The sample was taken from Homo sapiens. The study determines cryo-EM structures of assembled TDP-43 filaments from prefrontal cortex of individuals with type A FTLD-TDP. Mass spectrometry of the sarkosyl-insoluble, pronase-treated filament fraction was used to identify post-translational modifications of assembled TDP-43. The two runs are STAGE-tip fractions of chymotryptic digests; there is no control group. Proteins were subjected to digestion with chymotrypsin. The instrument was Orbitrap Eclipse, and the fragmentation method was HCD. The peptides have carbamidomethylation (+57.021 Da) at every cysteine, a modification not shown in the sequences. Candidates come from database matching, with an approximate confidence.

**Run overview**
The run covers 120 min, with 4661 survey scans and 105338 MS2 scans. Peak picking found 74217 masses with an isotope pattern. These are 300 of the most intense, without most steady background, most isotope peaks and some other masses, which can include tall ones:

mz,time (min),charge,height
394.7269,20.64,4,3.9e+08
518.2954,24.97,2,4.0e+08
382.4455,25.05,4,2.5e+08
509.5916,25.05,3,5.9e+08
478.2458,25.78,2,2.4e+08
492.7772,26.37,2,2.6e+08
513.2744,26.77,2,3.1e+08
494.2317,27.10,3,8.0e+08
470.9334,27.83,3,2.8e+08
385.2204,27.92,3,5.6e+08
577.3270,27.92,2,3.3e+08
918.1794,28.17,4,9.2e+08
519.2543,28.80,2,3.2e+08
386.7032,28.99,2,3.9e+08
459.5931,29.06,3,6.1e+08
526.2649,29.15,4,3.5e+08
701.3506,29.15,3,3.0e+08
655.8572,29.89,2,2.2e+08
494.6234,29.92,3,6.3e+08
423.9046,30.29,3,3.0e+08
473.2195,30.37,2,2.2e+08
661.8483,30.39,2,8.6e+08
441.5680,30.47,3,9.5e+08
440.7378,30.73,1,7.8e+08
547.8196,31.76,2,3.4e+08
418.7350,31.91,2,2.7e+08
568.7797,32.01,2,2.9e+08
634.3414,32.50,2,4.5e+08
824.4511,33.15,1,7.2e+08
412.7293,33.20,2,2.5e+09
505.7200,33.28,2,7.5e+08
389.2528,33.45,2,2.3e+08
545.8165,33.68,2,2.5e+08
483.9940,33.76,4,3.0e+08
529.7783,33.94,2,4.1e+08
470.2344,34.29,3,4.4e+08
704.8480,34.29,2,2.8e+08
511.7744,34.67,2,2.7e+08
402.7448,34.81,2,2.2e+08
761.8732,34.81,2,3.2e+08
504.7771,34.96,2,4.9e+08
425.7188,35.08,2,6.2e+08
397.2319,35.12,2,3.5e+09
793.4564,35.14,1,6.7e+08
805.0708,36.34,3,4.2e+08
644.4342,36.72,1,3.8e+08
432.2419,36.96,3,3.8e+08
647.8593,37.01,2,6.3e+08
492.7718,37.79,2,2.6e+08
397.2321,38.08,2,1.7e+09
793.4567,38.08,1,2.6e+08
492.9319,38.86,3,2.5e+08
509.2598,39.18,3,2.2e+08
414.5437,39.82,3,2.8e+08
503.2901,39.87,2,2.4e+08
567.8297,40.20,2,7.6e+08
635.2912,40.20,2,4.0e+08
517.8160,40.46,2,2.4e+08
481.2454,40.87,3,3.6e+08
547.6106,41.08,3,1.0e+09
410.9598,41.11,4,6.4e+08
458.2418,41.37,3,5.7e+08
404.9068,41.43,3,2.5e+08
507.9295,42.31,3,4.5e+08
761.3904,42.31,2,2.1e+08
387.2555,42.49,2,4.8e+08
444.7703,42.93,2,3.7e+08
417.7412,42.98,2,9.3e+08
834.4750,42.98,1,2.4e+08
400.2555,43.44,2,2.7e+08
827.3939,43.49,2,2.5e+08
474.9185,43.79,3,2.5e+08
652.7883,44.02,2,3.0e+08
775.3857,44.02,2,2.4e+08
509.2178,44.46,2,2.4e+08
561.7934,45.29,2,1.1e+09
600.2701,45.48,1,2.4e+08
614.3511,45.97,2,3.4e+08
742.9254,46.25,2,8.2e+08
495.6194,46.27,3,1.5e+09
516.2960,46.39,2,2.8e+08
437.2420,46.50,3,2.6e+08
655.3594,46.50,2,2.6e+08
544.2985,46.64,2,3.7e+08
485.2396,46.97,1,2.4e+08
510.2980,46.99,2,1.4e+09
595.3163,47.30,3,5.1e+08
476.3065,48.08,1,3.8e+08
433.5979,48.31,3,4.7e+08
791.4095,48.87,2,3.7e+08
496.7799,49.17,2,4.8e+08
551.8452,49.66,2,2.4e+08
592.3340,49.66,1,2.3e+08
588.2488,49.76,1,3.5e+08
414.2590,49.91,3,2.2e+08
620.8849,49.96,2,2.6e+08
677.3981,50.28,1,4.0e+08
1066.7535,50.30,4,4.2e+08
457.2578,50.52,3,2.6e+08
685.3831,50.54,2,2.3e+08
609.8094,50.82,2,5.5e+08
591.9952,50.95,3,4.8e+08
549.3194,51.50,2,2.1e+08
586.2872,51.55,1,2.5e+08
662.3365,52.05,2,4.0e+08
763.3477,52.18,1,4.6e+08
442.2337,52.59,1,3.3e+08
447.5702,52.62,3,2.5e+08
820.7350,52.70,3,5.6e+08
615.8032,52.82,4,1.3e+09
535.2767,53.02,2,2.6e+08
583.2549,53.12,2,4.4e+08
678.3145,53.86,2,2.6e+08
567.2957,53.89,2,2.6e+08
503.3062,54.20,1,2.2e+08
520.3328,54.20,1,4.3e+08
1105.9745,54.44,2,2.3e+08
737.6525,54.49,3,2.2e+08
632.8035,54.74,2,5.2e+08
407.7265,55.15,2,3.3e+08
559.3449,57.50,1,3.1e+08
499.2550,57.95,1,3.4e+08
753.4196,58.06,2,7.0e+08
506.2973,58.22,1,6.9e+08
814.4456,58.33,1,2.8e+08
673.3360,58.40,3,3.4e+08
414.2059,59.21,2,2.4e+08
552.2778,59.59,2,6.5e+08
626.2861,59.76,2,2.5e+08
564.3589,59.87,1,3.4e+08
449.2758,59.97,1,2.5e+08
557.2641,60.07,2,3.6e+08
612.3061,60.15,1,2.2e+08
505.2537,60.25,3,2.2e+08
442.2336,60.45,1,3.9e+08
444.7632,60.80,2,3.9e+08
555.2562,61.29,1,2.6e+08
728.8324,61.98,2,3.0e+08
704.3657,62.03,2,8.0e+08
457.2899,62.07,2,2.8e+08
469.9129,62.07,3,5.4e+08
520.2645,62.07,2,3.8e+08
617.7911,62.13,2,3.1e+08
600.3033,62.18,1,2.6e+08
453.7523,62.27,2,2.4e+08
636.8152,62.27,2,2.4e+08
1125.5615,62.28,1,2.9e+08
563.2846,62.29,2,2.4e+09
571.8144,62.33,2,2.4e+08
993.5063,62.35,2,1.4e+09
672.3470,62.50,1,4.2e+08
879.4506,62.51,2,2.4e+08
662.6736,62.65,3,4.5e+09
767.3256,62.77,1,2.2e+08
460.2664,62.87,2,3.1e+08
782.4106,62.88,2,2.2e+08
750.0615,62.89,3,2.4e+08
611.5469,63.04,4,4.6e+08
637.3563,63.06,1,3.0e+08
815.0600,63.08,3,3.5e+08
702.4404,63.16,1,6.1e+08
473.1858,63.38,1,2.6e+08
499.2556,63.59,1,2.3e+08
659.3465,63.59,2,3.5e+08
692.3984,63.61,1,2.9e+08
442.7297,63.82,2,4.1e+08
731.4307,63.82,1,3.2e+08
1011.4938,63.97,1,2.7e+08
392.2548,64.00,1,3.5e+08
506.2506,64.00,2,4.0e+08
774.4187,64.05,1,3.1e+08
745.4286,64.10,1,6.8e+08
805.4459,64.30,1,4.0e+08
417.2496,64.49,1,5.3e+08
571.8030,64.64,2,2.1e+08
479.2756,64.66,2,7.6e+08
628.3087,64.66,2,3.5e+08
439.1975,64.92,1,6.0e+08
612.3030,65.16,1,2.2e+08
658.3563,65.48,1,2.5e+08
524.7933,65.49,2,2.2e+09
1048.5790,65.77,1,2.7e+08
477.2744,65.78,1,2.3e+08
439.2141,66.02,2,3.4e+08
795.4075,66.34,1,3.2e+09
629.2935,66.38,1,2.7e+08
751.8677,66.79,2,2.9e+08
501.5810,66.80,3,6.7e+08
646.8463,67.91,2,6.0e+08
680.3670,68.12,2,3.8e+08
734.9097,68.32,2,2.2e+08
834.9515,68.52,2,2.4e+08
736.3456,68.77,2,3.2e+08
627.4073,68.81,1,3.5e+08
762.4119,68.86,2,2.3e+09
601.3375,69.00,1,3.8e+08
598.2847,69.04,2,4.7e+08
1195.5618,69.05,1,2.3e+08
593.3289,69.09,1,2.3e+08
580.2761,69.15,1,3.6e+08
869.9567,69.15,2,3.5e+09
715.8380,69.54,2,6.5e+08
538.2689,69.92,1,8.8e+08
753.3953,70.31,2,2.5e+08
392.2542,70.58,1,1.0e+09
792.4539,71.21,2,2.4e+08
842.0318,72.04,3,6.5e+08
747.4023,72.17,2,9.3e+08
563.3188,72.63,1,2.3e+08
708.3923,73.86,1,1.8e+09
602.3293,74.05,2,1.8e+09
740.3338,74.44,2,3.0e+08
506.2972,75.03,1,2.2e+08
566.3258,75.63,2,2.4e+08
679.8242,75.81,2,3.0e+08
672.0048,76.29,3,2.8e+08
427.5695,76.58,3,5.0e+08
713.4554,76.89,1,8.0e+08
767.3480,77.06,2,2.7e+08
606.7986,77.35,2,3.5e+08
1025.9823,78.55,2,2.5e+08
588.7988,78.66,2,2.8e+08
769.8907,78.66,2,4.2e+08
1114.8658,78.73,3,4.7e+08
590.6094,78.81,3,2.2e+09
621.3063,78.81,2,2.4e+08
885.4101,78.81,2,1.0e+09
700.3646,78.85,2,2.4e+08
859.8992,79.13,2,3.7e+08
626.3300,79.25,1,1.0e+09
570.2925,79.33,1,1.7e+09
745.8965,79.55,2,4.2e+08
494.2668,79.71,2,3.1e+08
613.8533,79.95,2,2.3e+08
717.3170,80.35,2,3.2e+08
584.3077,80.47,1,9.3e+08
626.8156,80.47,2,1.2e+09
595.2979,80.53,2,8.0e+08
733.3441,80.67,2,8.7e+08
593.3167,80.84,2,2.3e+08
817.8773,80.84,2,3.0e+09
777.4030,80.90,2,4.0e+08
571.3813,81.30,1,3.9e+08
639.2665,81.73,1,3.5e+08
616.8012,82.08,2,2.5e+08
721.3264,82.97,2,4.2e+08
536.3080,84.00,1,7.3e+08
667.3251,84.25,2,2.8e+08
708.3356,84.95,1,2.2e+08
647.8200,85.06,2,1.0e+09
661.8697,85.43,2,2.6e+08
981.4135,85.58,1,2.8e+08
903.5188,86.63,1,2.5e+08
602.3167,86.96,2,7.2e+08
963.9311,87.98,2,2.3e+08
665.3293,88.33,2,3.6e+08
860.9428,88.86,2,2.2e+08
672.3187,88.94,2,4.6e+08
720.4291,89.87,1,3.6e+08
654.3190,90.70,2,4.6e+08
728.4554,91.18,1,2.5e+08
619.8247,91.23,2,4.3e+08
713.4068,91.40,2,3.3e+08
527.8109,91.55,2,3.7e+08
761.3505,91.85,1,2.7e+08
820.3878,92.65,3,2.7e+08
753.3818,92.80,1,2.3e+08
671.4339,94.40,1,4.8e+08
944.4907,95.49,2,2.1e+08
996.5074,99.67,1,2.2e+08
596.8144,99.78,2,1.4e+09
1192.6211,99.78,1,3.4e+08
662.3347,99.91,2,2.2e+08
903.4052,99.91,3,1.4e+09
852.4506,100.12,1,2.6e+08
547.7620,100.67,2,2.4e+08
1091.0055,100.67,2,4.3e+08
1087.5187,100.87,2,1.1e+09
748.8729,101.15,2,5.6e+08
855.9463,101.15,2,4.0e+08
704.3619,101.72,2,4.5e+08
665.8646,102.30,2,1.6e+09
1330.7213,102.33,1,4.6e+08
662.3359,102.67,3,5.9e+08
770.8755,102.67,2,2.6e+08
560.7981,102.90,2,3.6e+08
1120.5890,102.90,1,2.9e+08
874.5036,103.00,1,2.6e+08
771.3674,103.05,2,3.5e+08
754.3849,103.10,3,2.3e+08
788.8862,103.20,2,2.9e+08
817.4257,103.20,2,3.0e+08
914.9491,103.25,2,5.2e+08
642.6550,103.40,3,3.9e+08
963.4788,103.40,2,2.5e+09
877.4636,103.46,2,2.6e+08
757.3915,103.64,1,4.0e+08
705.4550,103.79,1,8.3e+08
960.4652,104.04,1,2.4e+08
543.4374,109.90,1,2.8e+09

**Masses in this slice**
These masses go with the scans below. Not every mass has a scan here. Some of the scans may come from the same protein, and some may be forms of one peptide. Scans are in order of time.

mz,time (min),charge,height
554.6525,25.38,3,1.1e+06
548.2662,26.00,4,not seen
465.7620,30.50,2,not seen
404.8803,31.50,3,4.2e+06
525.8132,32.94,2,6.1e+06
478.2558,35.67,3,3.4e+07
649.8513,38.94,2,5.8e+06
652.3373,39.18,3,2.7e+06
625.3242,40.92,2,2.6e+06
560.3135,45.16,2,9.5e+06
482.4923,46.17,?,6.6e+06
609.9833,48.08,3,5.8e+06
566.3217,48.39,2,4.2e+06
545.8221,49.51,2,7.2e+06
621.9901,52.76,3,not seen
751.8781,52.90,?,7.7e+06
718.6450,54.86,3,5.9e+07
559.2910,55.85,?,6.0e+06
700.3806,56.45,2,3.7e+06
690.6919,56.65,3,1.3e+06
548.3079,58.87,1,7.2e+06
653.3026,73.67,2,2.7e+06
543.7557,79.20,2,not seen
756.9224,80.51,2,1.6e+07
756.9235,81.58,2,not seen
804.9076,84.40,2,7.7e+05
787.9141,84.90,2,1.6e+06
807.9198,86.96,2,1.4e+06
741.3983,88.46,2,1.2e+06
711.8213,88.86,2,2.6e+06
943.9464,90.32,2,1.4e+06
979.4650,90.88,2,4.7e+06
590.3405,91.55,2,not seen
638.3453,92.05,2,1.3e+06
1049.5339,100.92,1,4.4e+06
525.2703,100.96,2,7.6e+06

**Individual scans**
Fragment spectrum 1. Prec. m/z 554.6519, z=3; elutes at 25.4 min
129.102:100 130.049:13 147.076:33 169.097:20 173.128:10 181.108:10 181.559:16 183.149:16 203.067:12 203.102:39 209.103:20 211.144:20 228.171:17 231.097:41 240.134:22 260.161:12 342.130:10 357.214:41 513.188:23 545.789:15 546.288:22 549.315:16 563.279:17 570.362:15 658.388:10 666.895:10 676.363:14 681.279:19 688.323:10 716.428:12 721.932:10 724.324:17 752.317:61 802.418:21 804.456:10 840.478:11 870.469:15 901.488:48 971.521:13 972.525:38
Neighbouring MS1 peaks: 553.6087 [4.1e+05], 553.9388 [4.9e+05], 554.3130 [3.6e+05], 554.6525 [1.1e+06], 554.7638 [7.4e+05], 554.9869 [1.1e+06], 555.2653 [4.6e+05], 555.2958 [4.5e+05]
Annotated peaks: 563.28 = y_5, 676.36 = y_6 +I, 804.46 = y_7 +K, 666.90 = y_12++, 716.43 = y_13++ +V, 231.10 = b_2 +TE, 721.93 = b_13++, 203.07 = y_2-NH3, 840.48 = b_8-H2O, 203.10 = a_2, 357.21 = EVK internal
ID: TEVKTVTVKISQKNS
Reliability: almost certain
From: Aldehyde dehydrogenase 1A1 (ALDH1A1, P00352)

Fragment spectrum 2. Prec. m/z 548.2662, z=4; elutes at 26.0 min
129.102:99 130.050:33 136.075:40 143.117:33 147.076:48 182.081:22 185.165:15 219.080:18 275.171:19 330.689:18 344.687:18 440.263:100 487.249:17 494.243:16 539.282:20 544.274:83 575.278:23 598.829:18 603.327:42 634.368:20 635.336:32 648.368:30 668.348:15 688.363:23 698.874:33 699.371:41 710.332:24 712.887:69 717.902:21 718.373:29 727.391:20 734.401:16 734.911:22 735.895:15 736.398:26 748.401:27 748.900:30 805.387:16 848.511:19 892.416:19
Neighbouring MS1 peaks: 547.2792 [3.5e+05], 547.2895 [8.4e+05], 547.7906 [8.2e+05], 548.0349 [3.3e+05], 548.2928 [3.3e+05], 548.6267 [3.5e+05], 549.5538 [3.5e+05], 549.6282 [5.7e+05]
Annotated peaks: 440.26 = y_4, 603.33 = y_5 +Y, 805.39 = y_7 +SD, 892.42 = y_8 +S, 575.28 = b_5, 688.36 = b_6 +I, 344.69 = b_6++, 487.25 = b_9++ +IGD, 544.27 = b_10++ +N, 136.08 = immonium Y
ID: SGRHHIIGDNPNSSDYPAPR
Reliability: highly likely
From: Neurobeachin (NBEA, Q8NFP9)

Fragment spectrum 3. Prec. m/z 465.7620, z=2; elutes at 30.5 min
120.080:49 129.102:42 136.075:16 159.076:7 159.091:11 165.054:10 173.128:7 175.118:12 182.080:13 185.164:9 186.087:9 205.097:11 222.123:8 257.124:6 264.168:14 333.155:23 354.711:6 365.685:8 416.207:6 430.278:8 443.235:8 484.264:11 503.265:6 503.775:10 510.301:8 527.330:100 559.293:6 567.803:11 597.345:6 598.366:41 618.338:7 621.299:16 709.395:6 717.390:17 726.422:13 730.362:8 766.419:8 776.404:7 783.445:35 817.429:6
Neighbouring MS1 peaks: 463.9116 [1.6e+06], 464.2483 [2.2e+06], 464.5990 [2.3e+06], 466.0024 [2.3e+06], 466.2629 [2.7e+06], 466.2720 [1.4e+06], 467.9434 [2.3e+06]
Annotated peaks: 175.12 = y_1 +R, 430.28 = y_4 +GVV, 527.33 = y_5 +P, 264.17 = y_5++, 598.37 = y_6 +A, 726.42 = y_7 +Q, 783.45 = y_8 +G, 205.10 = b_2 +FG, 333.16 = b_3 +Q, 510.30 = y_5-NH3, 709.40 = y_7-NH3, 766.42 = y_8-NH3, 186.09 = GQ internal, 257.12 = GQA internal, 120.08 = immonium F
ID: FGQAPGVVR
Reliability: almost certain
From: Heat shock 70 kDa protein 12B (HSPA12B, Q96MM6)

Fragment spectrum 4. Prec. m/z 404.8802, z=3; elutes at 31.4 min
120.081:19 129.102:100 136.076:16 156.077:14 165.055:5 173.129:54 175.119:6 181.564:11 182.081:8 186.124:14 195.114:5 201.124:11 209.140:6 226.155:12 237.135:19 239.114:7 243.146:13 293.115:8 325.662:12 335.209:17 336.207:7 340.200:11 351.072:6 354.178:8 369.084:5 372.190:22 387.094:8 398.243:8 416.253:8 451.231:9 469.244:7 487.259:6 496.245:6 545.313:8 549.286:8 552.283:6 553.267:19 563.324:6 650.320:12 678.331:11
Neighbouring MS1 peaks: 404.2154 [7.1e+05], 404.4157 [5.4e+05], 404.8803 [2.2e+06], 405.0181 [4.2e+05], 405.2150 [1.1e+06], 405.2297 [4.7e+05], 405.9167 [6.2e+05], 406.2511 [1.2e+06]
Annotated peaks: 182.08 = y_1 +Y, 496.25 = y_4 +GKE, 553.27 = y_5 +G, 650.32 = y_6 +P, 325.66 = y_6++, 201.12 = b_2 +SI, 416.25 = b_4 +KS, 563.32 = b_5 +F, 293.12 = y_2-H2O, 398.24 = b_4-H2O, 545.31 = b_5-H2O, 173.13 = a_2, 243.15 = GGK internal, 340.20 = PGGK internal, 372.19 = GGKE internal, 469.24 = PGGKE internal, 120.08 = immonium F, 136.08 = immonium Y
ID: SIKSFPGGKEY
Reliability: almost certain
From: AP-1 complex subunit mu-1 (AP1M1, Q9BXS5) (or a close relative)

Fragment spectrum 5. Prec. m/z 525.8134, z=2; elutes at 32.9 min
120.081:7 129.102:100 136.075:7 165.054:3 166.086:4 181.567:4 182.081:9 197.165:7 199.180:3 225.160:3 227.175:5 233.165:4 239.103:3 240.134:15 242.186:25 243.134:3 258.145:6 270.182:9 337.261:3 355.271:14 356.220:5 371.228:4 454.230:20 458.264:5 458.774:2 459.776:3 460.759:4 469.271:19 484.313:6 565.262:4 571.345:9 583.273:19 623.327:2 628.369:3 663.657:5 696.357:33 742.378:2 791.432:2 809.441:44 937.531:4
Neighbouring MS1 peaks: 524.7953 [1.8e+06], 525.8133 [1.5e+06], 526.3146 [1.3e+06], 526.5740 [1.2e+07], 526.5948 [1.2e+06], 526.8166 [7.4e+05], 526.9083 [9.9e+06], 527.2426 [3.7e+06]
Annotated peaks: 182.08 = y_1 +Y, 239.10 = y_2 +G, 454.23 = y_4 +KS, 583.27 = y_5 +E, 696.36 = y_6 +I, 809.44 = y_7 +I, 937.53 = y_8 +K, 469.27 = y_8++, 242.19 = b_2 +LK, 355.27 = b_3 +I, 565.26 = y_5-H2O, 791.43 = y_7-H2O, 460.76 = y_8-NH3++, 225.16 = b_2-NH3, 337.26 = b_3-H2O, 199.18 = II-CO internal, 227.18 = II internal, 240.13 = EK-H2O internal, 243.13 = IE internal, 258.15 = EK internal, 356.22 = IIE internal, 371.23 = IEK internal, 458.26 = IEKS internal, 484.31 = KIIE internal, 136.08 = immonium Y
ID: LKIIEKSGY
Reliability: almost certain
From: AP-1 complex subunit mu-1 (AP1M1, Q9BXS5)

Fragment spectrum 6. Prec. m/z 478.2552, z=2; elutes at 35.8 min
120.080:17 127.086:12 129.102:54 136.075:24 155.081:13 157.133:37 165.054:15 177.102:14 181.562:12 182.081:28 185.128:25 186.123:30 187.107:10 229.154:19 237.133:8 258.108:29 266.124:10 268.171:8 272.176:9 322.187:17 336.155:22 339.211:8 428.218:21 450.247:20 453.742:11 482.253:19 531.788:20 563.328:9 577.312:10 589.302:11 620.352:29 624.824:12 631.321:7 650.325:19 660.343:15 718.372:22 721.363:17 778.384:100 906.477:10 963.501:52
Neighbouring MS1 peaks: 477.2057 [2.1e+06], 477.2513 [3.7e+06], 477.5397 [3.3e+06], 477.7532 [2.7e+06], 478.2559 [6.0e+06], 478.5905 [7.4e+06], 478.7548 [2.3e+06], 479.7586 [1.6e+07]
Annotated peaks: 182.08 = y_1 +Y, 336.16 = y_3 +PG, 185.13 = b_2 +AI, 322.19 = b_3 +H, 450.25 = b_4 +Q, 563.33 = b_5 +L, 620.35 = b_6 +G, 157.13 = a_2, 136.08 = immonium Y
ID: AIHQLGPGY
Reliability: almost certain
From: Neurobeachin (NBEA, Q8NFP9)

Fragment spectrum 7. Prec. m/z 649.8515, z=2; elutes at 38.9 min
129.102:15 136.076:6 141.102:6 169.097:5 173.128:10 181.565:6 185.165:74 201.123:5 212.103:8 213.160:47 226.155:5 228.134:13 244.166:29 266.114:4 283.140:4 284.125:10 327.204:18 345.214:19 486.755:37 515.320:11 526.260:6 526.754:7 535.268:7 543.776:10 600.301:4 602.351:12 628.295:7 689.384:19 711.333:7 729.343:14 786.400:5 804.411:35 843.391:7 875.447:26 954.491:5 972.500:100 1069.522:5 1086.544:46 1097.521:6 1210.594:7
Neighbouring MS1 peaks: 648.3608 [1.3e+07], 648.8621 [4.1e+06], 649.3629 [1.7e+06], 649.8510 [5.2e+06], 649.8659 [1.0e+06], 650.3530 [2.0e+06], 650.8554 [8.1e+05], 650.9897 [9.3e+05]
Annotated peaks: 244.17 = y_2 +PK, 345.21 = y_3 +T, 515.32 = y_5 +GI, 602.35 = y_6 +S, 689.38 = y_7 +S, 804.41 = y_8 +D, 875.45 = y_9 +A, 972.50 = y_10 +P, 486.76 = y_10++, 1086.54 = y_11 +N, 543.78 = y_11++, 213.16 = b_2 +VI, 327.20 = b_3 +N, 954.49 = b_10, 129.10 = y_1-H2O, 226.16 = y_2-H2O, 786.40 = y_8-H2O, 1069.52 = y_11-NH3, 535.27 = y_11-NH3++, 185.17 = a_2, 141.10 = PA-CO internal, 169.10 = PA internal, 212.10 = NP internal, 228.13 = IN internal, 283.14 = NPA internal, 284.13 = PAD internal
ID: VINPADSSGITPK
Reliability: almost certain
From: Neurobeachin (NBEA, Q8NFP9)

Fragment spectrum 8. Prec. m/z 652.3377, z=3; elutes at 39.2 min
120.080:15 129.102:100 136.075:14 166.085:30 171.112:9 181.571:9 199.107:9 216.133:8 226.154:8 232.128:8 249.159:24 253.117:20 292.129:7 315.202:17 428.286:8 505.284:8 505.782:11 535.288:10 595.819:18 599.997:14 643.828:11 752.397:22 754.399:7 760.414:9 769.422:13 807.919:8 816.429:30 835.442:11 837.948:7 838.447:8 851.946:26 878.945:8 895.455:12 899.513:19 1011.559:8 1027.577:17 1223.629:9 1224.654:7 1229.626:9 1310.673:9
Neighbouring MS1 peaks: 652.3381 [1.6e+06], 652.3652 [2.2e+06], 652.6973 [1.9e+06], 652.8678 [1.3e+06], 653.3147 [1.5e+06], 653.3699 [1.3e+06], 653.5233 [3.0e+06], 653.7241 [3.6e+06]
Annotated peaks: 166.09 = y_1 +F, 253.12 = y_2 +S, 1229.63 = y_11, 835.44 = y_15++, 878.95 = y_16++ +S, 199.11 = b_2 +TP, 752.40 = b_14++, 816.43 = b_15++ +Q, 851.95 = b_16++ +A, 895.46 = b_17++ +S, 807.92 = b_15-NH3++, 171.11 = a_2, 120.08 = immonium F
ID: TPSQSPKPEVRAPQQASF
Reliability: highly likely
From: Heat shock 70 kDa protein 12B (HSPA12B, Q96MM6)

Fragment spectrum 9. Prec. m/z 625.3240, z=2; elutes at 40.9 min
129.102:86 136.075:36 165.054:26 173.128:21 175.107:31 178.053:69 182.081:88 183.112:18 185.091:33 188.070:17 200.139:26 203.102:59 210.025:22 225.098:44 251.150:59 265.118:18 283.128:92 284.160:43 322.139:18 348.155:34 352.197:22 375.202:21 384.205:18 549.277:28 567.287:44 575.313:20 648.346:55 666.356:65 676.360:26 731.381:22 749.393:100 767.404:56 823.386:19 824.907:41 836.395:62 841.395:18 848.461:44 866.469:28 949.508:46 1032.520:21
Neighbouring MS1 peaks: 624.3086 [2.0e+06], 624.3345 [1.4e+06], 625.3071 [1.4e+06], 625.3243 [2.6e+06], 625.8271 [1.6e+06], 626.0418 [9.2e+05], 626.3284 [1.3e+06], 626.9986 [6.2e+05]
Annotated peaks: 182.08 = y_1 +Y, 283.13 = y_2 +T, 251.15 = b_2 +LH, 352.20 = b_3 +T, 567.29 = b_5 +NT, 666.36 = b_6 +V, 767.40 = b_7 +T, 384.21 = b_7++, 866.47 = b_8 +V, 265.12 = y_2-H2O, 549.28 = b_5-H2O, 648.35 = b_6-H2O, 749.39 = b_7-H2O, 375.20 = b_7-H2O++, 848.46 = b_8-H2O, 949.51 = b_9-H2O, 175.11 = TT-CO internal, 185.09 = TT-H2O internal, 203.10 = TT internal, 136.08 = immonium Y
ID: LHTNTVTVTTY
Reliability: almost certain
From: Neurobeachin (NBEA, Q8NFP9)

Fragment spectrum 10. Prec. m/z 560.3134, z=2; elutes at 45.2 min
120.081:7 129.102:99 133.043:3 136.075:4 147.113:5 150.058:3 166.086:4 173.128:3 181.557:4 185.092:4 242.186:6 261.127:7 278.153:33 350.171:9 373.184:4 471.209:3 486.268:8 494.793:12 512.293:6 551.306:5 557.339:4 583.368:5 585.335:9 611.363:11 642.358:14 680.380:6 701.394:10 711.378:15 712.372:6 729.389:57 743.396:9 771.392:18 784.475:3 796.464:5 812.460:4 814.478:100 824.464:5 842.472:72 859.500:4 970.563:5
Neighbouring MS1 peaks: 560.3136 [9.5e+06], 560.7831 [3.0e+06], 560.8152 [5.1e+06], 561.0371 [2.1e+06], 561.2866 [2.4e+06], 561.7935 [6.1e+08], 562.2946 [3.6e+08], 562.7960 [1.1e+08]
Annotated peaks: 150.06 = y_1 +M, 278.15 = y_2 +K, 373.18 = b_3 +RSE, 486.27 = b_4 +I, 585.34 = b_5 +V, 642.36 = b_6 +G, 729.39 = b_7 +S, 842.47 = b_8 +I, 970.56 = b_9 +K, 261.13 = y_2-NH3, 711.38 = b_7-H2O, 712.37 = b_7-NH3, 824.46 = b_8-H2O, 557.34 = a_5, 701.39 = a_7, 814.48 = a_8, 551.31 = prec-H2O++, 242.19 = IK internal
ID: RSEIVGSIKM
Reliability: almost certain
From: AP-1 complex subunit mu-1 (AP1M1, Q9BXS5)

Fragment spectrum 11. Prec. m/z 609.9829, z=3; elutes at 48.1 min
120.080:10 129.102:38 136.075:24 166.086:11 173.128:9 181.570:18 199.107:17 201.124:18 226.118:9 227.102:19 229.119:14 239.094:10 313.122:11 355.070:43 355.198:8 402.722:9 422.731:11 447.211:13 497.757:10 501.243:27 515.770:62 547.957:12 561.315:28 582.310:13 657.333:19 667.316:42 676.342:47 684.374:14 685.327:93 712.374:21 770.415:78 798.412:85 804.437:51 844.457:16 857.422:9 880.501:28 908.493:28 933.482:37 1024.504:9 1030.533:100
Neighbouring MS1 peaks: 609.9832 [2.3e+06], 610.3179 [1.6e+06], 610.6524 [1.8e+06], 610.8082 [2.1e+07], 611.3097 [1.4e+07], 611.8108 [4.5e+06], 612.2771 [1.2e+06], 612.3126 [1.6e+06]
Annotated peaks: 561.32 = y_4, 676.34 = y_5 +D, 804.44 = y_6 +K, 402.72 = y_6++, 933.48 = y_7 +E, 1030.53 = y_8 +P, 515.77 = y_8++, 501.24 = b_4, 685.33 = b_6 +PS, 798.41 = b_7 +L, 1024.50 = b_9 +PE, 667.32 = b_6-H2O, 657.33 = a_6, 770.42 = a_7, 173.13 = SL-CO internal, 199.11 = PE-CO internal, 201.12 = SL internal, 227.10 = PE internal, 355.20 = PEK internal
ID: REQSPSLPEKDTVRW
Reliability: almost certain
From: Heat shock 70 kDa protein 12B (HSPA12B, Q96MM6)

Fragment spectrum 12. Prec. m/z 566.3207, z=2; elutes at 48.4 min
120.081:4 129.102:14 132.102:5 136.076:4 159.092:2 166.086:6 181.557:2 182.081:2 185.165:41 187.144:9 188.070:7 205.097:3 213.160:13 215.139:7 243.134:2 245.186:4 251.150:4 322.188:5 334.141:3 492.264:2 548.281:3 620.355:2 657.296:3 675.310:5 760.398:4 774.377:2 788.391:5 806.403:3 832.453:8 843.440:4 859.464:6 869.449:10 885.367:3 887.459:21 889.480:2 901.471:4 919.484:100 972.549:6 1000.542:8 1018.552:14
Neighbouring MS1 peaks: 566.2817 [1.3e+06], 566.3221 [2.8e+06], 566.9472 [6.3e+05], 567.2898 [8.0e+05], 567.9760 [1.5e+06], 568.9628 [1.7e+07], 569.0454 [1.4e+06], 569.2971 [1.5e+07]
Annotated peaks: 132.10 = y_1 +L, 245.19 = y_2 +L, 832.45 = y_8, 919.48 = y_9 +S, 1018.55 = y_10 +V, 213.16 = b_2 +IV, 887.46 = b_9, 1000.54 = b_10 +L, 901.47 = y_9-H2O, 869.45 = b_9-H2O, 492.26 = b_10-NH3++, 185.17 = a_2, 859.46 = a_9, 972.55 = a_10, 187.14 = TL-CO internal, 215.14 = TL internal
ID: IVSGSRDATLL
Reliability: almost certain
From: Neurobeachin (NBEA, Q8NFP9)

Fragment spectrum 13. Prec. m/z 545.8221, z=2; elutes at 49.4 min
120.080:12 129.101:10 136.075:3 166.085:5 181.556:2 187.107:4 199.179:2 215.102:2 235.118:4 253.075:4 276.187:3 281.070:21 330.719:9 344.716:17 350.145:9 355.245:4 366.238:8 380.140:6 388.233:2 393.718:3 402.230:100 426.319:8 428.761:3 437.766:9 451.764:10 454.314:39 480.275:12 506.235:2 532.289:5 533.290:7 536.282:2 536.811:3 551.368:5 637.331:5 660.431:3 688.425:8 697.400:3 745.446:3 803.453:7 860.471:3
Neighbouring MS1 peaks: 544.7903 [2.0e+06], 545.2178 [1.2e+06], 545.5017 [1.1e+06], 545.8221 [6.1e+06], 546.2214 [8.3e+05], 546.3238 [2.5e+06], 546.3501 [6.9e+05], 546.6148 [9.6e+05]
Annotated peaks: 637.33 = y_6, 355.25 = b_3 +RVV, 454.31 = b_4 +V, 551.37 = b_5 +P, 276.19 = b_5++, 688.43 = b_6 +H, 344.72 = b_6++, 803.45 = b_7 +D, 402.23 = b_7++, 451.76 = b_8++ +V, 480.28 = b_9++ +G, 393.72 = b_7-NH3++, 426.32 = a_4, 660.43 = a_6, 536.81 = prec-H2O++, 187.11 = DV-CO internal, 215.10 = DV internal, 235.12 = PH internal, 350.15 = PHD internal, 506.24 = PHDVG internal
ID: RVVVPHDVGL
Reliability: almost certain
From: Heat shock 70 kDa protein 12B (HSPA12B, Q96MM6)

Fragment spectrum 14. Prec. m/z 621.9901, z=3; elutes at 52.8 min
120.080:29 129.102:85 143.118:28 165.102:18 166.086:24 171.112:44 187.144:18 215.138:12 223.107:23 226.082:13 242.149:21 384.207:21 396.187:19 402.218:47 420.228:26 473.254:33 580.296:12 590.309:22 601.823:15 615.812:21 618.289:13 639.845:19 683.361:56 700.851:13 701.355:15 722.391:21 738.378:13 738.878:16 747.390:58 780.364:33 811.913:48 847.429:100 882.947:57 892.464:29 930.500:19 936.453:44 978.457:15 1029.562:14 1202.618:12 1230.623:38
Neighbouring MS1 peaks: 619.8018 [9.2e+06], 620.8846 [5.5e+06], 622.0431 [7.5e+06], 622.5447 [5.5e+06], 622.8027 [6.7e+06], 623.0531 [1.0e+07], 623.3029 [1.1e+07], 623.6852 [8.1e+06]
Annotated peaks: 590.31 = y_10++, 639.85 = y_11++ +V, 683.36 = y_12++ +S, 747.39 = y_13++ +Q, 811.91 = y_14++ +E, 847.43 = y_15++ +A, 882.95 = y_16++ +A, 171.11 = b_2 +VA, 242.15 = b_3 +A, 978.46 = y_8-NH3, 738.88 = y_13-NH3++, 738.38 = b_8-H2O, 143.12 = a_2
ID: VAAEQSVALGEEVRRSY
Reliability: highly likely
From: Heat shock 70 kDa protein 12B (HSPA12B, Q96MM6)

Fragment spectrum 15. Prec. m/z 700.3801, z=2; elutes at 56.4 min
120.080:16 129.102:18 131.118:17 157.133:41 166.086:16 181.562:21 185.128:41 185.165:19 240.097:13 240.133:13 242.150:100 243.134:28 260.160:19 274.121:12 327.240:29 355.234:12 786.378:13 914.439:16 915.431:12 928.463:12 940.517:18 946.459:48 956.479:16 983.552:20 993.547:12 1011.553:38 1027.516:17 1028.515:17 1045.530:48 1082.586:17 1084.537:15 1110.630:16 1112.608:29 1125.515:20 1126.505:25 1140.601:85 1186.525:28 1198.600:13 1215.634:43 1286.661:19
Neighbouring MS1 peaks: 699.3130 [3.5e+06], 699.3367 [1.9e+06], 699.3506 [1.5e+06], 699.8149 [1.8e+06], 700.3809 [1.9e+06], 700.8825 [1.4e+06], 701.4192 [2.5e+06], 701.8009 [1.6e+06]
Annotated peaks: 260.16 = y_2 +QL, 946.46 = y_8, 1045.53 = y_9 +V, 1215.63 = y_11 +GL, 1286.66 = y_12 +A, 185.13 = b_2 +LA, 242.15 = b_3 +G, 355.23 = b_4 +L, 940.52 = b_9, 1011.55 = b_10 +A, 1140.60 = b_11 +E, 243.13 = y_2-NH3, 1027.52 = y_9-H2O, 1198.60 = y_11-NH3, 993.55 = b_10-H2O, 157.13 = a_2, 327.24 = a_4, 1112.61 = a_11, 1028.52 = y_9-H2O 13C
ID: LAGLVSRENAEQL
Reliability: almost certain
From: Heat shock 70 kDa protein 12B (HSPA12B, Q96MM6)

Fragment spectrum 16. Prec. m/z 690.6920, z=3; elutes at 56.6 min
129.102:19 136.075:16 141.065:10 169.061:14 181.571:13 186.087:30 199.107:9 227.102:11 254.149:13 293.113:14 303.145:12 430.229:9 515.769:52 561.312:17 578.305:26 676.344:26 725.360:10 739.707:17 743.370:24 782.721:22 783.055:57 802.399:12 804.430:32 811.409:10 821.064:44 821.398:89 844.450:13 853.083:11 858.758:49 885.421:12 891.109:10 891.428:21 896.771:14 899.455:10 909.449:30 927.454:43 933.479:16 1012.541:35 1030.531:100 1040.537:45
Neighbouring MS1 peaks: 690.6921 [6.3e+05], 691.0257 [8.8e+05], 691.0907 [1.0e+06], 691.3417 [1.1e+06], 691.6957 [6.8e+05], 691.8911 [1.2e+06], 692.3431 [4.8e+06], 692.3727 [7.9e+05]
Relative to scan 11, the neutral mass is about 242.13 Da heavier. Recurring here: scan 11's y_4, y_5, y_6, y_7, y_8 and y_8++. Shifted by that mass: that scan's b_4 to 743.37 (b_6 here), b_6 to 927.45 (b_8 here), b_7 to 1040.54 (b_9 here).
Annotated peaks: 561.31 = y_4, 676.34 = y_5 +D, 804.43 = y_6 +K, 933.48 = y_7 +E, 1030.53 = y_8 +P, 515.77 = y_8++, 743.37 = b_6, 927.45 = b_8 +PS, 1040.54 = b_9 +L, 725.36 = b_6-H2O, 909.45 = b_8-H2O, 899.46 = a_8, 1012.54 = a_9, 199.11 = PE-CO internal, 227.10 = PE internal
ID: ELREQSPSLPEKDTVRW
Reliability: highly likely
From: Heat shock 70 kDa protein 12B (HSPA12B, Q96MM6)

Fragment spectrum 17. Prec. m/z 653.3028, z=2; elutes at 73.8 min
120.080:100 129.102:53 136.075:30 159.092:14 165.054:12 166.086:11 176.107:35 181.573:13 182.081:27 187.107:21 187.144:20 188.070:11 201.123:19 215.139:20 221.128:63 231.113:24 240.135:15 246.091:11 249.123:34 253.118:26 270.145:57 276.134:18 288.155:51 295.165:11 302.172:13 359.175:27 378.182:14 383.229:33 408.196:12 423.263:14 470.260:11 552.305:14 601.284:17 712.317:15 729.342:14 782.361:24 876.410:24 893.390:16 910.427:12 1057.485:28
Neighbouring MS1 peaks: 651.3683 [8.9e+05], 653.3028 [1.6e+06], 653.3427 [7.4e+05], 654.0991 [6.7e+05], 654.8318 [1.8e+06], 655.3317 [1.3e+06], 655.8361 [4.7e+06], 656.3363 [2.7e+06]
Annotated peaks: 182.08 = y_1 +Y, 295.17 = y_2 +L, 423.26 = y_3 +K, 552.31 = y_4 +E, 782.36 = y_6 +DD, 910.43 = y_7 +Q, 1057.49 = y_8 +F, 249.12 = b_2 +FT, 893.39 = y_7-NH3, 231.11 = b_2-H2O, 378.18 = b_3-H2O, 221.13 = a_2, 276.13 = FQ internal, 120.08 = immonium F, 136.08 = immonium Y
ID: FTFQDDEKLY
Reliability: almost certain
From: 3-phosphoinositide-dependent protein kinase 1 (PDPK1, O15530) (or a close relative)

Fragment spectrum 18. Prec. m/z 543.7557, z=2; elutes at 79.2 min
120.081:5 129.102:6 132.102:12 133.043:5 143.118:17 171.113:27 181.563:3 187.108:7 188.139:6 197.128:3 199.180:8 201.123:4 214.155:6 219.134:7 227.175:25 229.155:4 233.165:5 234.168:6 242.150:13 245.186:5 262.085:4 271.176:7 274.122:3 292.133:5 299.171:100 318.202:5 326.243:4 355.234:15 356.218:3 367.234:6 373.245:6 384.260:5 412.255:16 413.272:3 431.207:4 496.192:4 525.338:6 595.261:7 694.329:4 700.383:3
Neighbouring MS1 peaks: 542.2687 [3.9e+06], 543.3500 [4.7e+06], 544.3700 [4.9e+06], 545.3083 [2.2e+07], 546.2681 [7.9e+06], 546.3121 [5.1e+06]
Annotated peaks: 132.10 = y_1 +L, 292.13 = y_2 +C, 496.19 = b_4, 595.26 = b_5 +V, 694.33 = b_6 +V, 274.12 = y_2-H2O, 133.04 = immonium C(cam)
ID: GHWDVVTCL
Reliability: highly likely
From: Neurobeachin (NBEA, Q8NFP9) (or a close relative)

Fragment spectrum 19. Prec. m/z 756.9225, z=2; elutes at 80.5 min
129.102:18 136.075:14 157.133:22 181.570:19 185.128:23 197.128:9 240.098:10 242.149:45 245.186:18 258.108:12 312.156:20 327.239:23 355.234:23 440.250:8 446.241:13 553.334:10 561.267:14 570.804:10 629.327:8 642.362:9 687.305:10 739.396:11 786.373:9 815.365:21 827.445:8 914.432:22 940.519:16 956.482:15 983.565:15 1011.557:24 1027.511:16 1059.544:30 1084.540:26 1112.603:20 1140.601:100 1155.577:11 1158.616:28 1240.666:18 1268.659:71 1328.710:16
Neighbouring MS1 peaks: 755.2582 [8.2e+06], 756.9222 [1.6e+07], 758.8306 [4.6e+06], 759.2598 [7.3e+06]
Relative to scan 15, this peptide measures about 113.08 Da heavier. Shared peaks include that scan's b_2, b_3, b_4, b_9, b_10 and b_11. Moved by the same mass: scan 15's y_8 to 1059.54 (y_9 here), y_9 to 1158.62 (y_10 here), y_11 to 1328.71 (y_12 here).
Annotated peaks: 245.19 = y_2 +LL, 1059.54 = y_9, 1158.62 = y_10 +V, 1328.71 = y_12 +GL, 185.13 = b_2 +LA, 242.15 = b_3 +G, 355.23 = b_4 +L, 940.52 = b_9, 1011.56 = b_10 +A, 1140.60 = b_11 +E, 570.80 = b_11++, 1268.66 = b_12 +Q, 157.13 = a_2, 327.24 = a_4, 983.57 = a_10, 1112.60 = a_11, 1240.67 = a_12, 240.10 = EQ-H2O internal, 258.11 = EQ internal
ID: LAGLVSRENAEQLL
Reliability: almost certain
From: Heat shock 70 kDa protein 12B (HSPA12B, Q96MM6)

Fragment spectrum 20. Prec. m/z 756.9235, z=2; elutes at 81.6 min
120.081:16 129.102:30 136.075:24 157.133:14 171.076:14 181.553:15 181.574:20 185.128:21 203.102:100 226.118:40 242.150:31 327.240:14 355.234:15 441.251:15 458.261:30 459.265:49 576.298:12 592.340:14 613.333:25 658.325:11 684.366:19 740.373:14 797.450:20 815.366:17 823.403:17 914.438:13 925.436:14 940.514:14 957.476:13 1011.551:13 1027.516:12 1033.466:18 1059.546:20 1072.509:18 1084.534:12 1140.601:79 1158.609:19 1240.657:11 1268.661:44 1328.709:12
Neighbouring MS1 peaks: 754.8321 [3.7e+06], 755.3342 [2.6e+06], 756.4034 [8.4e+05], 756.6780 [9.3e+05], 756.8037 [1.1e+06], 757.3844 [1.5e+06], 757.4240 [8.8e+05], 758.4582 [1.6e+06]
The same precursor as scan 19. Shared peaks include that scan's b_4, b_9, b_10, b_11, b_12, y_9, y_10 and y_12.
Annotated peaks: 1059.55 = y_9, 1158.61 = y_10 +V, 1328.71 = y_12 +GL, 185.13 = b_2 +LA, 242.15 = b_3 +G, 355.23 = b_4 +L, 940.51 = b_9, 1011.55 = b_10 +A, 1140.60 = b_11 +E, 1268.66 = b_12 +Q, 157.13 = a_2, 327.24 = a_4, 1240.66 = a_12
ID: LAGLVSRENAEQLL
Reliability: almost certain
From: Heat shock 70 kDa protein 12B (HSPA12B, Q96MM6)

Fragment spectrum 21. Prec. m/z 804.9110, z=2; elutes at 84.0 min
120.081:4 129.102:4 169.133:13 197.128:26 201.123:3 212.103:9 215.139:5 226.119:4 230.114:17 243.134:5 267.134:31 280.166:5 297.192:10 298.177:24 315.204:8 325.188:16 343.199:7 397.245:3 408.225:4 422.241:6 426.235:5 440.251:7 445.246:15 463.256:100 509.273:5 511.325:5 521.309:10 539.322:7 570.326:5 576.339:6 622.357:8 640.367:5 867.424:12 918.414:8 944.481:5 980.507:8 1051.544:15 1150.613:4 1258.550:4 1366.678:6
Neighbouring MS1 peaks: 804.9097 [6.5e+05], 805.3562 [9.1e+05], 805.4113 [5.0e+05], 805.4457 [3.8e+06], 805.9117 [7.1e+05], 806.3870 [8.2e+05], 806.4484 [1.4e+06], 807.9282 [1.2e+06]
Annotated peaks: none
ID: no peptide assigned

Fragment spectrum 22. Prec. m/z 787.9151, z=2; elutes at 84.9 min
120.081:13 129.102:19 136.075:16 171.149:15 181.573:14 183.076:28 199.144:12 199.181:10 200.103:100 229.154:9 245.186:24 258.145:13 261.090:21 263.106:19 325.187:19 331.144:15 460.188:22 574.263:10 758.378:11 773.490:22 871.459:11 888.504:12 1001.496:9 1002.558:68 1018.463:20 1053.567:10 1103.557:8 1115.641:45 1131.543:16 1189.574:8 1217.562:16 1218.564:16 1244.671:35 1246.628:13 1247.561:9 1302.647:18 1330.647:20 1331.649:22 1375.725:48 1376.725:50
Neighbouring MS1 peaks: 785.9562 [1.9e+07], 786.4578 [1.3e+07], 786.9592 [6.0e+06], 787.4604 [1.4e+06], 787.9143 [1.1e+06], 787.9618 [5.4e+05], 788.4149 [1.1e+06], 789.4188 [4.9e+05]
Annotated peaks: 245.19 = y_2 +LL, 773.49 = y_7, 888.50 = y_8 +D, 1002.56 = y_9 +N, 1115.64 = y_10 +I, 1244.67 = y_11 +E, 1375.73 = y_12 +M, 200.10 = b_2 +AQ, 331.14 = b_3 +M, 460.19 = b_4 +E, 1217.56 = b_11, 1330.65 = b_12 +I, 183.08 = b_2-NH3, 1302.65 = a_12, 261.09 = ME internal, 1218.56 = b_11 13C, 1331.65 = b_12 13C, 1376.73 = y_12 13C
ID: AQMEINDSTRAILL
Reliability: almost certain
From: Neurobeachin (NBEA, Q8NFP9)

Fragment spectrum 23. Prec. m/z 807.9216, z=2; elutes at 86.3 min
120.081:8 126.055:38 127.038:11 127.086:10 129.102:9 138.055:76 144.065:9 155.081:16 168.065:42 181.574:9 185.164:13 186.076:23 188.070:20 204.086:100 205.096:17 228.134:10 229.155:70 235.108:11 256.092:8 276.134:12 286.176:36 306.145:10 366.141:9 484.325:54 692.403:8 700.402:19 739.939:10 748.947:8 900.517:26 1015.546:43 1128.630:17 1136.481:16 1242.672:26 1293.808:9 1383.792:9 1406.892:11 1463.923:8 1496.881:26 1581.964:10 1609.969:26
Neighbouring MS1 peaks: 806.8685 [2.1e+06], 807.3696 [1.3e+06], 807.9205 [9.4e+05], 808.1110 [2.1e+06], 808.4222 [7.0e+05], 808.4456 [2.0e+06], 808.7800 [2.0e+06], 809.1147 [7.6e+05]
Annotated peaks: 484.33 = y_4, 700.40 = y_6 +TD, 900.52 = y_8 +SI, 1015.55 = y_9 +D, 1128.63 = y_10 +L, 1242.67 = y_11 +N, 256.09 = b_3-H2O
ID: EGSVNLDSITDPVLR
Reliability: highly likely
From: Neurobeachin (NBEA, Q8NFP9)

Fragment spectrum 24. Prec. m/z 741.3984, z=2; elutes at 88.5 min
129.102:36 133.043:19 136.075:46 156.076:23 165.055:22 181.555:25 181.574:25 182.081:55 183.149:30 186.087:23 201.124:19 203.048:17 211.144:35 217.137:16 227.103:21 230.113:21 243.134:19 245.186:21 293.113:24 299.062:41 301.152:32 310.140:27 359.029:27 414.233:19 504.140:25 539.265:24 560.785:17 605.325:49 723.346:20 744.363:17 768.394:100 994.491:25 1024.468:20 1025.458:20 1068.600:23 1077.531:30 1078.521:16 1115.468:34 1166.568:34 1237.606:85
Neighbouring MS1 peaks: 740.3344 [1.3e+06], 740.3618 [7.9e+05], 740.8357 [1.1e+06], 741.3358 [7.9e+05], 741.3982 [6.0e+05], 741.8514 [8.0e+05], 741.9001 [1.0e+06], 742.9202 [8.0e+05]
Annotated peaks: 245.19 = y_2 +IL, 605.33 = b_5, 768.39 = b_6 +Y, 994.49 = b_8 +PE, 1166.57 = b_10 +TA, 1237.61 = b_11 +A, 1077.53 = b_9-H2O, 1078.52 = b_9-NH3, 539.27 = b_9-H2O++, 136.08 = immonium Y
ID: KYEAIYPETAAIL
Reliability: highly likely
From: DNA repair protein complementing XP-C cells (XPC, Q01831)

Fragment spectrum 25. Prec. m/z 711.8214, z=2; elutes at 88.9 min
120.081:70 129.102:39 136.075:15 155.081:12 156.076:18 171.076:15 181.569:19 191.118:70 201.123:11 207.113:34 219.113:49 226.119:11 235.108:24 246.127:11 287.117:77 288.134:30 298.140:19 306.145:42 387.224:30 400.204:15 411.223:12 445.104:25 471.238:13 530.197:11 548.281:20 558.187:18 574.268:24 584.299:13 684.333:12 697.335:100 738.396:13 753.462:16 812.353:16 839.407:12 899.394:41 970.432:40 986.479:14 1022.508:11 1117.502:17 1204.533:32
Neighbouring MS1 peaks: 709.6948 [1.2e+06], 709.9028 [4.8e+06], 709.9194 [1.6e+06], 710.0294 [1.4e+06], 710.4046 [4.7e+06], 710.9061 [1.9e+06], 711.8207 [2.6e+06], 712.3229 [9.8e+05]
Annotated peaks: 287.12 = y_2 +HM, 400.20 = y_3 +I, 471.24 = y_4 +A, 697.34 = y_6 +PE, 899.39 = y_8 +SD, 970.43 = y_9 +A, 1117.50 = y_10 +F, 1204.53 = y_11 +S, 219.11 = b_2 +AF, 306.15 = b_3 +S, 288.13 = b_3-H2O, 191.12 = a_2, 207.11 = FS-CO internal, 235.11 = FS internal, 298.14 = PEA internal, 411.22 = PEAI internal, 548.28 = PEAIH internal, 120.08 = immonium F
ID: AFSFASDPEAIHM
Reliability: almost certain
From: Heat shock 70 kDa protein 12B (HSPA12B, Q96MM6)

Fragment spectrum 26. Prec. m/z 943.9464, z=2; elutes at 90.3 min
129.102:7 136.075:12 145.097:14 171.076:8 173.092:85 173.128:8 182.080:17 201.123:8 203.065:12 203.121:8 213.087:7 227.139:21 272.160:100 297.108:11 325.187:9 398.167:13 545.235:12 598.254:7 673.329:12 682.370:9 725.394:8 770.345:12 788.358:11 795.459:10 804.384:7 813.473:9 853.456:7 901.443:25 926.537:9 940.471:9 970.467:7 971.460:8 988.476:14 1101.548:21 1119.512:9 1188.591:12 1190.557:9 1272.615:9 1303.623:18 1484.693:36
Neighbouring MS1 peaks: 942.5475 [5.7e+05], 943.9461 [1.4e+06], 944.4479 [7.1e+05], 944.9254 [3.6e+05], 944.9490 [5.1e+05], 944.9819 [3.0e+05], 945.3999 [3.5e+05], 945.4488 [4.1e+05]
Annotated peaks: 182.08 = y_1 +Y, 297.11 = y_2 +D, 940.47 = y_8, 1272.62 = y_11 +GQF, 1484.69 = y_13 +PD, 173.09 = b_2 +TA, 272.16 = b_3 +V, 1190.56 = b_11, 1303.62 = b_12 +I, 145.10 = a_2, 173.13 = IS-CO internal, 201.12 = IS internal, 203.07 = SD internal, 213.09 = PD internal, 398.17 = PDGQ internal, 545.24 = PDGQF internal, 673.33 = PDGQFK internal, 136.08 = immonium Y
ID: TAVMPDGQFKDISLSDY
Reliability: almost certain
From: Peroxiredoxin-1 (PRDX1, Q06830)

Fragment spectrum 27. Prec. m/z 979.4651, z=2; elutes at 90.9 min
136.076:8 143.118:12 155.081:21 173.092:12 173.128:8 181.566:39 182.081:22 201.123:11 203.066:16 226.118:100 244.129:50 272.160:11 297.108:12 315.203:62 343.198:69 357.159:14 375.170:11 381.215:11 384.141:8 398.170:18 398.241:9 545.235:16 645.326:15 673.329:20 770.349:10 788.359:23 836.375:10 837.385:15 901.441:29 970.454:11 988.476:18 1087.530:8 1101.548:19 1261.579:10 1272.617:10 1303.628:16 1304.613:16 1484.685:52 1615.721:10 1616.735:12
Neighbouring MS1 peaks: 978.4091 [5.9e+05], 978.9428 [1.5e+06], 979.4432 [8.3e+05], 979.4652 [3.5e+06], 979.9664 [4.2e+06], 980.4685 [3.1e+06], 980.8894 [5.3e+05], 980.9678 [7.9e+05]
Compared with scan 26, the neutral mass is about 71.04 Da heavier. The peaks in common include scan 26's y_1, y_2, y_11 and y_13. Shifted by that mass: that scan's b_2 to 244.13 (b_3 here), b_3 to 343.20 (b_4 here), b_11 to 1261.58 (b_12 here).
Annotated peaks: 182.08 = y_1 +Y, 297.11 = y_2 +D, 384.14 = y_3 +S, 1087.53 = y_9, 1272.62 = y_11 +GQ, 1484.69 = y_13 +PD, 1615.72 = y_14 +M, 173.09 = b_2 +AT, 244.13 = b_3 +A, 343.20 = b_4 +V, 1261.58 = b_12, 155.08 = b_2-H2O, 226.12 = b_3-H2O, 315.20 = a_4, 970.45 = prec-H2O++, 173.13 = IS-CO internal, 201.12 = IS internal, 203.07 = SD internal, 272.16 = TAV internal, 398.17 = PDGQ internal, 545.24 = PDGQF internal, 673.33 = PDGQFK internal, 136.08 = immonium Y, 1616.74 = y_14 13C
ID: ATAVMPDGQFKDISLSDY
Reliability: almost certain
From: Peroxiredoxin-1 (PRDX1, Q06830)

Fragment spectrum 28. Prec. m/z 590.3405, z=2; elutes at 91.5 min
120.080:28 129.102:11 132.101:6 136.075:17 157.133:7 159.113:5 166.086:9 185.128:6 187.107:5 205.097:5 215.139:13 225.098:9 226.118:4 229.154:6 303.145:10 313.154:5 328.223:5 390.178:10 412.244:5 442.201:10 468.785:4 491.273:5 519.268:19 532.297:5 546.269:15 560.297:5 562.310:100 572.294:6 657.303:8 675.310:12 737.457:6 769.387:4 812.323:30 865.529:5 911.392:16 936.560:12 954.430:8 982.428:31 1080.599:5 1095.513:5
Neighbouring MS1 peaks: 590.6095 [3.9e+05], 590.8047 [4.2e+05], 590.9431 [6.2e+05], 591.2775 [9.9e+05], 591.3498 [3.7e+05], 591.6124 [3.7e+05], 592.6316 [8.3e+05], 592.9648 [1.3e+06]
Annotated peaks: 132.10 = y_1 +L, 412.24 = y_7++, 936.56 = y_8 +I, 468.79 = y_8++, 1080.60 = y_10 +SG, 187.11 = b_2 +VS, 185.13 = y_2-H2O, 532.30 = y_10-NH3++, 226.12 = b_3-H2O, 159.11 = a_2
ID: VSGIIQHIEAL
Reliability: more likely than not
From: Heat shock 70 kDa protein 12B (HSPA12B, Q96MM6), if the peptide is right

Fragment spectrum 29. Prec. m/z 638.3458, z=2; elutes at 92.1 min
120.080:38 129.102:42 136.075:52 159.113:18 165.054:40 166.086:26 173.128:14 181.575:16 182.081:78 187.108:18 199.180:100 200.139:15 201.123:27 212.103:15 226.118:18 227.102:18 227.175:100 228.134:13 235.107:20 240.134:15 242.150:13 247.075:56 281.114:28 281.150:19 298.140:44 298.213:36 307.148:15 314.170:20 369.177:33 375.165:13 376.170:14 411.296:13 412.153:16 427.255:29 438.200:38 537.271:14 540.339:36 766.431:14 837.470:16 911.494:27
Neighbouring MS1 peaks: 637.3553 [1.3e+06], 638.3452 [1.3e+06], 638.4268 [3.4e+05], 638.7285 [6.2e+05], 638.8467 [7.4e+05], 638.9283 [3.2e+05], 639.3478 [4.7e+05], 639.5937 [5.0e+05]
Annotated peaks: 182.08 = y_1 +Y, 281.15 = y_2 +V, 227.18 = b_2 +LI, 298.21 = b_3 +A, 411.30 = b_4 +L, 540.34 = b_5 +E, 766.43 = b_7 +PE, 837.47 = b_8 +A, 199.18 = a_2, 298.14 = PEA internal, 314.17 = ALE internal, 369.18 = PEAA internal, 427.26 = IALE internal, 136.08 = immonium Y
ID: LIALEPEAASVY
Reliability: almost certain
From: Heat shock 70 kDa protein 12B (HSPA12B, Q96MM6)

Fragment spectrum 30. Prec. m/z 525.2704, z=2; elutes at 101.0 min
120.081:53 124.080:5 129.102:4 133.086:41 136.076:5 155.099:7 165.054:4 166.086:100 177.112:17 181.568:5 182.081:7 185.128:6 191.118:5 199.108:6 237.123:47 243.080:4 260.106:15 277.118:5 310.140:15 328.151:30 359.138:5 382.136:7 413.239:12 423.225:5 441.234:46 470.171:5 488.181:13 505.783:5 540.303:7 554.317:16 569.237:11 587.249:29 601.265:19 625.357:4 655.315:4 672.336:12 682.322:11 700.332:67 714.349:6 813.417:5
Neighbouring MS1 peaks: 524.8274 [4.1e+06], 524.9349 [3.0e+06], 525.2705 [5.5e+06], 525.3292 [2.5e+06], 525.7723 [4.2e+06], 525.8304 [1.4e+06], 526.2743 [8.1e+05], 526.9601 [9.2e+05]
Annotated peaks: 166.09 = y_1 +F, 237.12 = y_2 +A, 260.11 = b_2 +VC, 587.25 = b_5 +PTE, 700.33 = b_6 +I, 813.42 = b_7 +I, 569.24 = b_5-H2O, 682.32 = b_6-H2O, 672.34 = a_6, 185.13 = IA internal, 199.11 = PT internal, 310.14 = PTE-H2O internal, 328.15 = PTE internal, 359.14 = CPT internal, 441.23 = PTEI internal, 488.18 = CPTE internal, 554.32 = PTEII internal, 625.36 = PTEIIA internal, 120.08 = immonium F
ID: VCPTEIIAF
Reliability: almost certain
From: Peroxiredoxin-1 (PRDX1, Q06830) (or a close relative)

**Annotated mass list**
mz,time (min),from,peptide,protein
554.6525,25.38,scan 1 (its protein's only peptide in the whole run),TEVKTVTVKISQKNS,ALDH1A1 (rests on one peptide)
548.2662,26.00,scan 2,SGRHHIIGDNPNSSDYPAPR,NBEA
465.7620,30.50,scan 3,FGQAPGVVR,HSPA12B
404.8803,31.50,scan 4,SIKSFPGGKEY,AP1M1 (or a close relative)
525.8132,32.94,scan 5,LKIIEKSGY,AP1M1
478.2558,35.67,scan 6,AIHQLGPGY,NBEA
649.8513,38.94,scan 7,VINPADSSGITPK,NBEA
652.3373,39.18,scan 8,TPSQSPKPEVRAPQQASF,HSPA12B
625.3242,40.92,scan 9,LHTNTVTVTTY,NBEA
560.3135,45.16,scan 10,RSEIVGSIKM,AP1M1
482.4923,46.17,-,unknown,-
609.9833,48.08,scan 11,REQSPSLPEKDTVRW,HSPA12B
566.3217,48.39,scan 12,IVSGSRDATLL,NBEA
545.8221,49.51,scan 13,RVVVPHDVGL,HSPA12B
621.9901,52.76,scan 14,VAAEQSVALGEEVRRSY,HSPA12B
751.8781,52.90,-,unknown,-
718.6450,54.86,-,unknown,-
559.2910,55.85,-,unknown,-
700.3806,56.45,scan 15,LAGLVSRENAEQL,HSPA12B
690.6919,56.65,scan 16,ELREQSPSLPEKDTVRW,HSPA12B
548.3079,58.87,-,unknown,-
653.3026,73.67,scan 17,FTFQDDEKLY,PDPK1 (or a close relative)
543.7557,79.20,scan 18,GHWDVVTCL,NBEA (or a close relative)
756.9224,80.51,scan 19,LAGLVSRENAEQLL,HSPA12B
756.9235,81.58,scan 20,LAGLVSRENAEQLL,HSPA12B
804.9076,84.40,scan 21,unknown,-
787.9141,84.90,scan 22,AQMEINDSTRAILL,NBEA
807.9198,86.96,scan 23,EGSVNLDSITDPVLR,NBEA
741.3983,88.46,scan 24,KYEAIYPETAAIL,XPC
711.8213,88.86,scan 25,AFSFASDPEAIHM,HSPA12B
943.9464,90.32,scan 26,TAVMPDGQFKDISLSDY,PRDX1
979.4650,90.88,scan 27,ATAVMPDGQFKDISLSDY,PRDX1
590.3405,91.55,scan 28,VSGIIQHIEAL (uncertain),"HSPA12B, if the peptide is right"
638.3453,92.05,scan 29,LIALEPEAASVY,HSPA12B
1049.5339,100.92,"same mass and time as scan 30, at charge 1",VCPTEIIAF,PRDX1 (or a close relative)
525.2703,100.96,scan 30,VCPTEIIAF,PRDX1 (or a close relative)

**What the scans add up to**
- Scans 2, 6, 7, 9, 12, 18, 22 and 23: 8 peptides of Neurobeachin (NBEA, Q8NFP9). These scans cover residues 404-412, 653-665, 800-810, 2524-2538, 2718-2726, 2739-2749, 2754-2773 and 2857-2870 of its 2946 residues. 1 of the peptides could also come from a close relative.
- Scans 3, 8, 11, 13, 14, 15, 16, 19, 20, 25 and 29: 10 peptides of Heat shock 70 kDa protein 12B (HSPA12B, Q96MM6). These scans cover residues 42-59, 75-87, 187-203, 225-249, 509-518, 527-535 and 578-594 of its 686 residues. Scan 28 may belong here too.
- Scans 4, 5 and 10: 3 peptides of AP-1 complex subunit mu-1 (AP1M1, Q9BXS5). These scans cover residues 191-200, 344-354 and 395-403 of its 423 residues. 1 of the peptides could also come from a close relative.
- Scans 26, 27 and 30: 3 peptides of Peroxiredoxin-1 (PRDX1, Q06830). These scans cover residues 17-34 and 51-59 of its 199 residues. 1 of the peptides could also come from a close relative.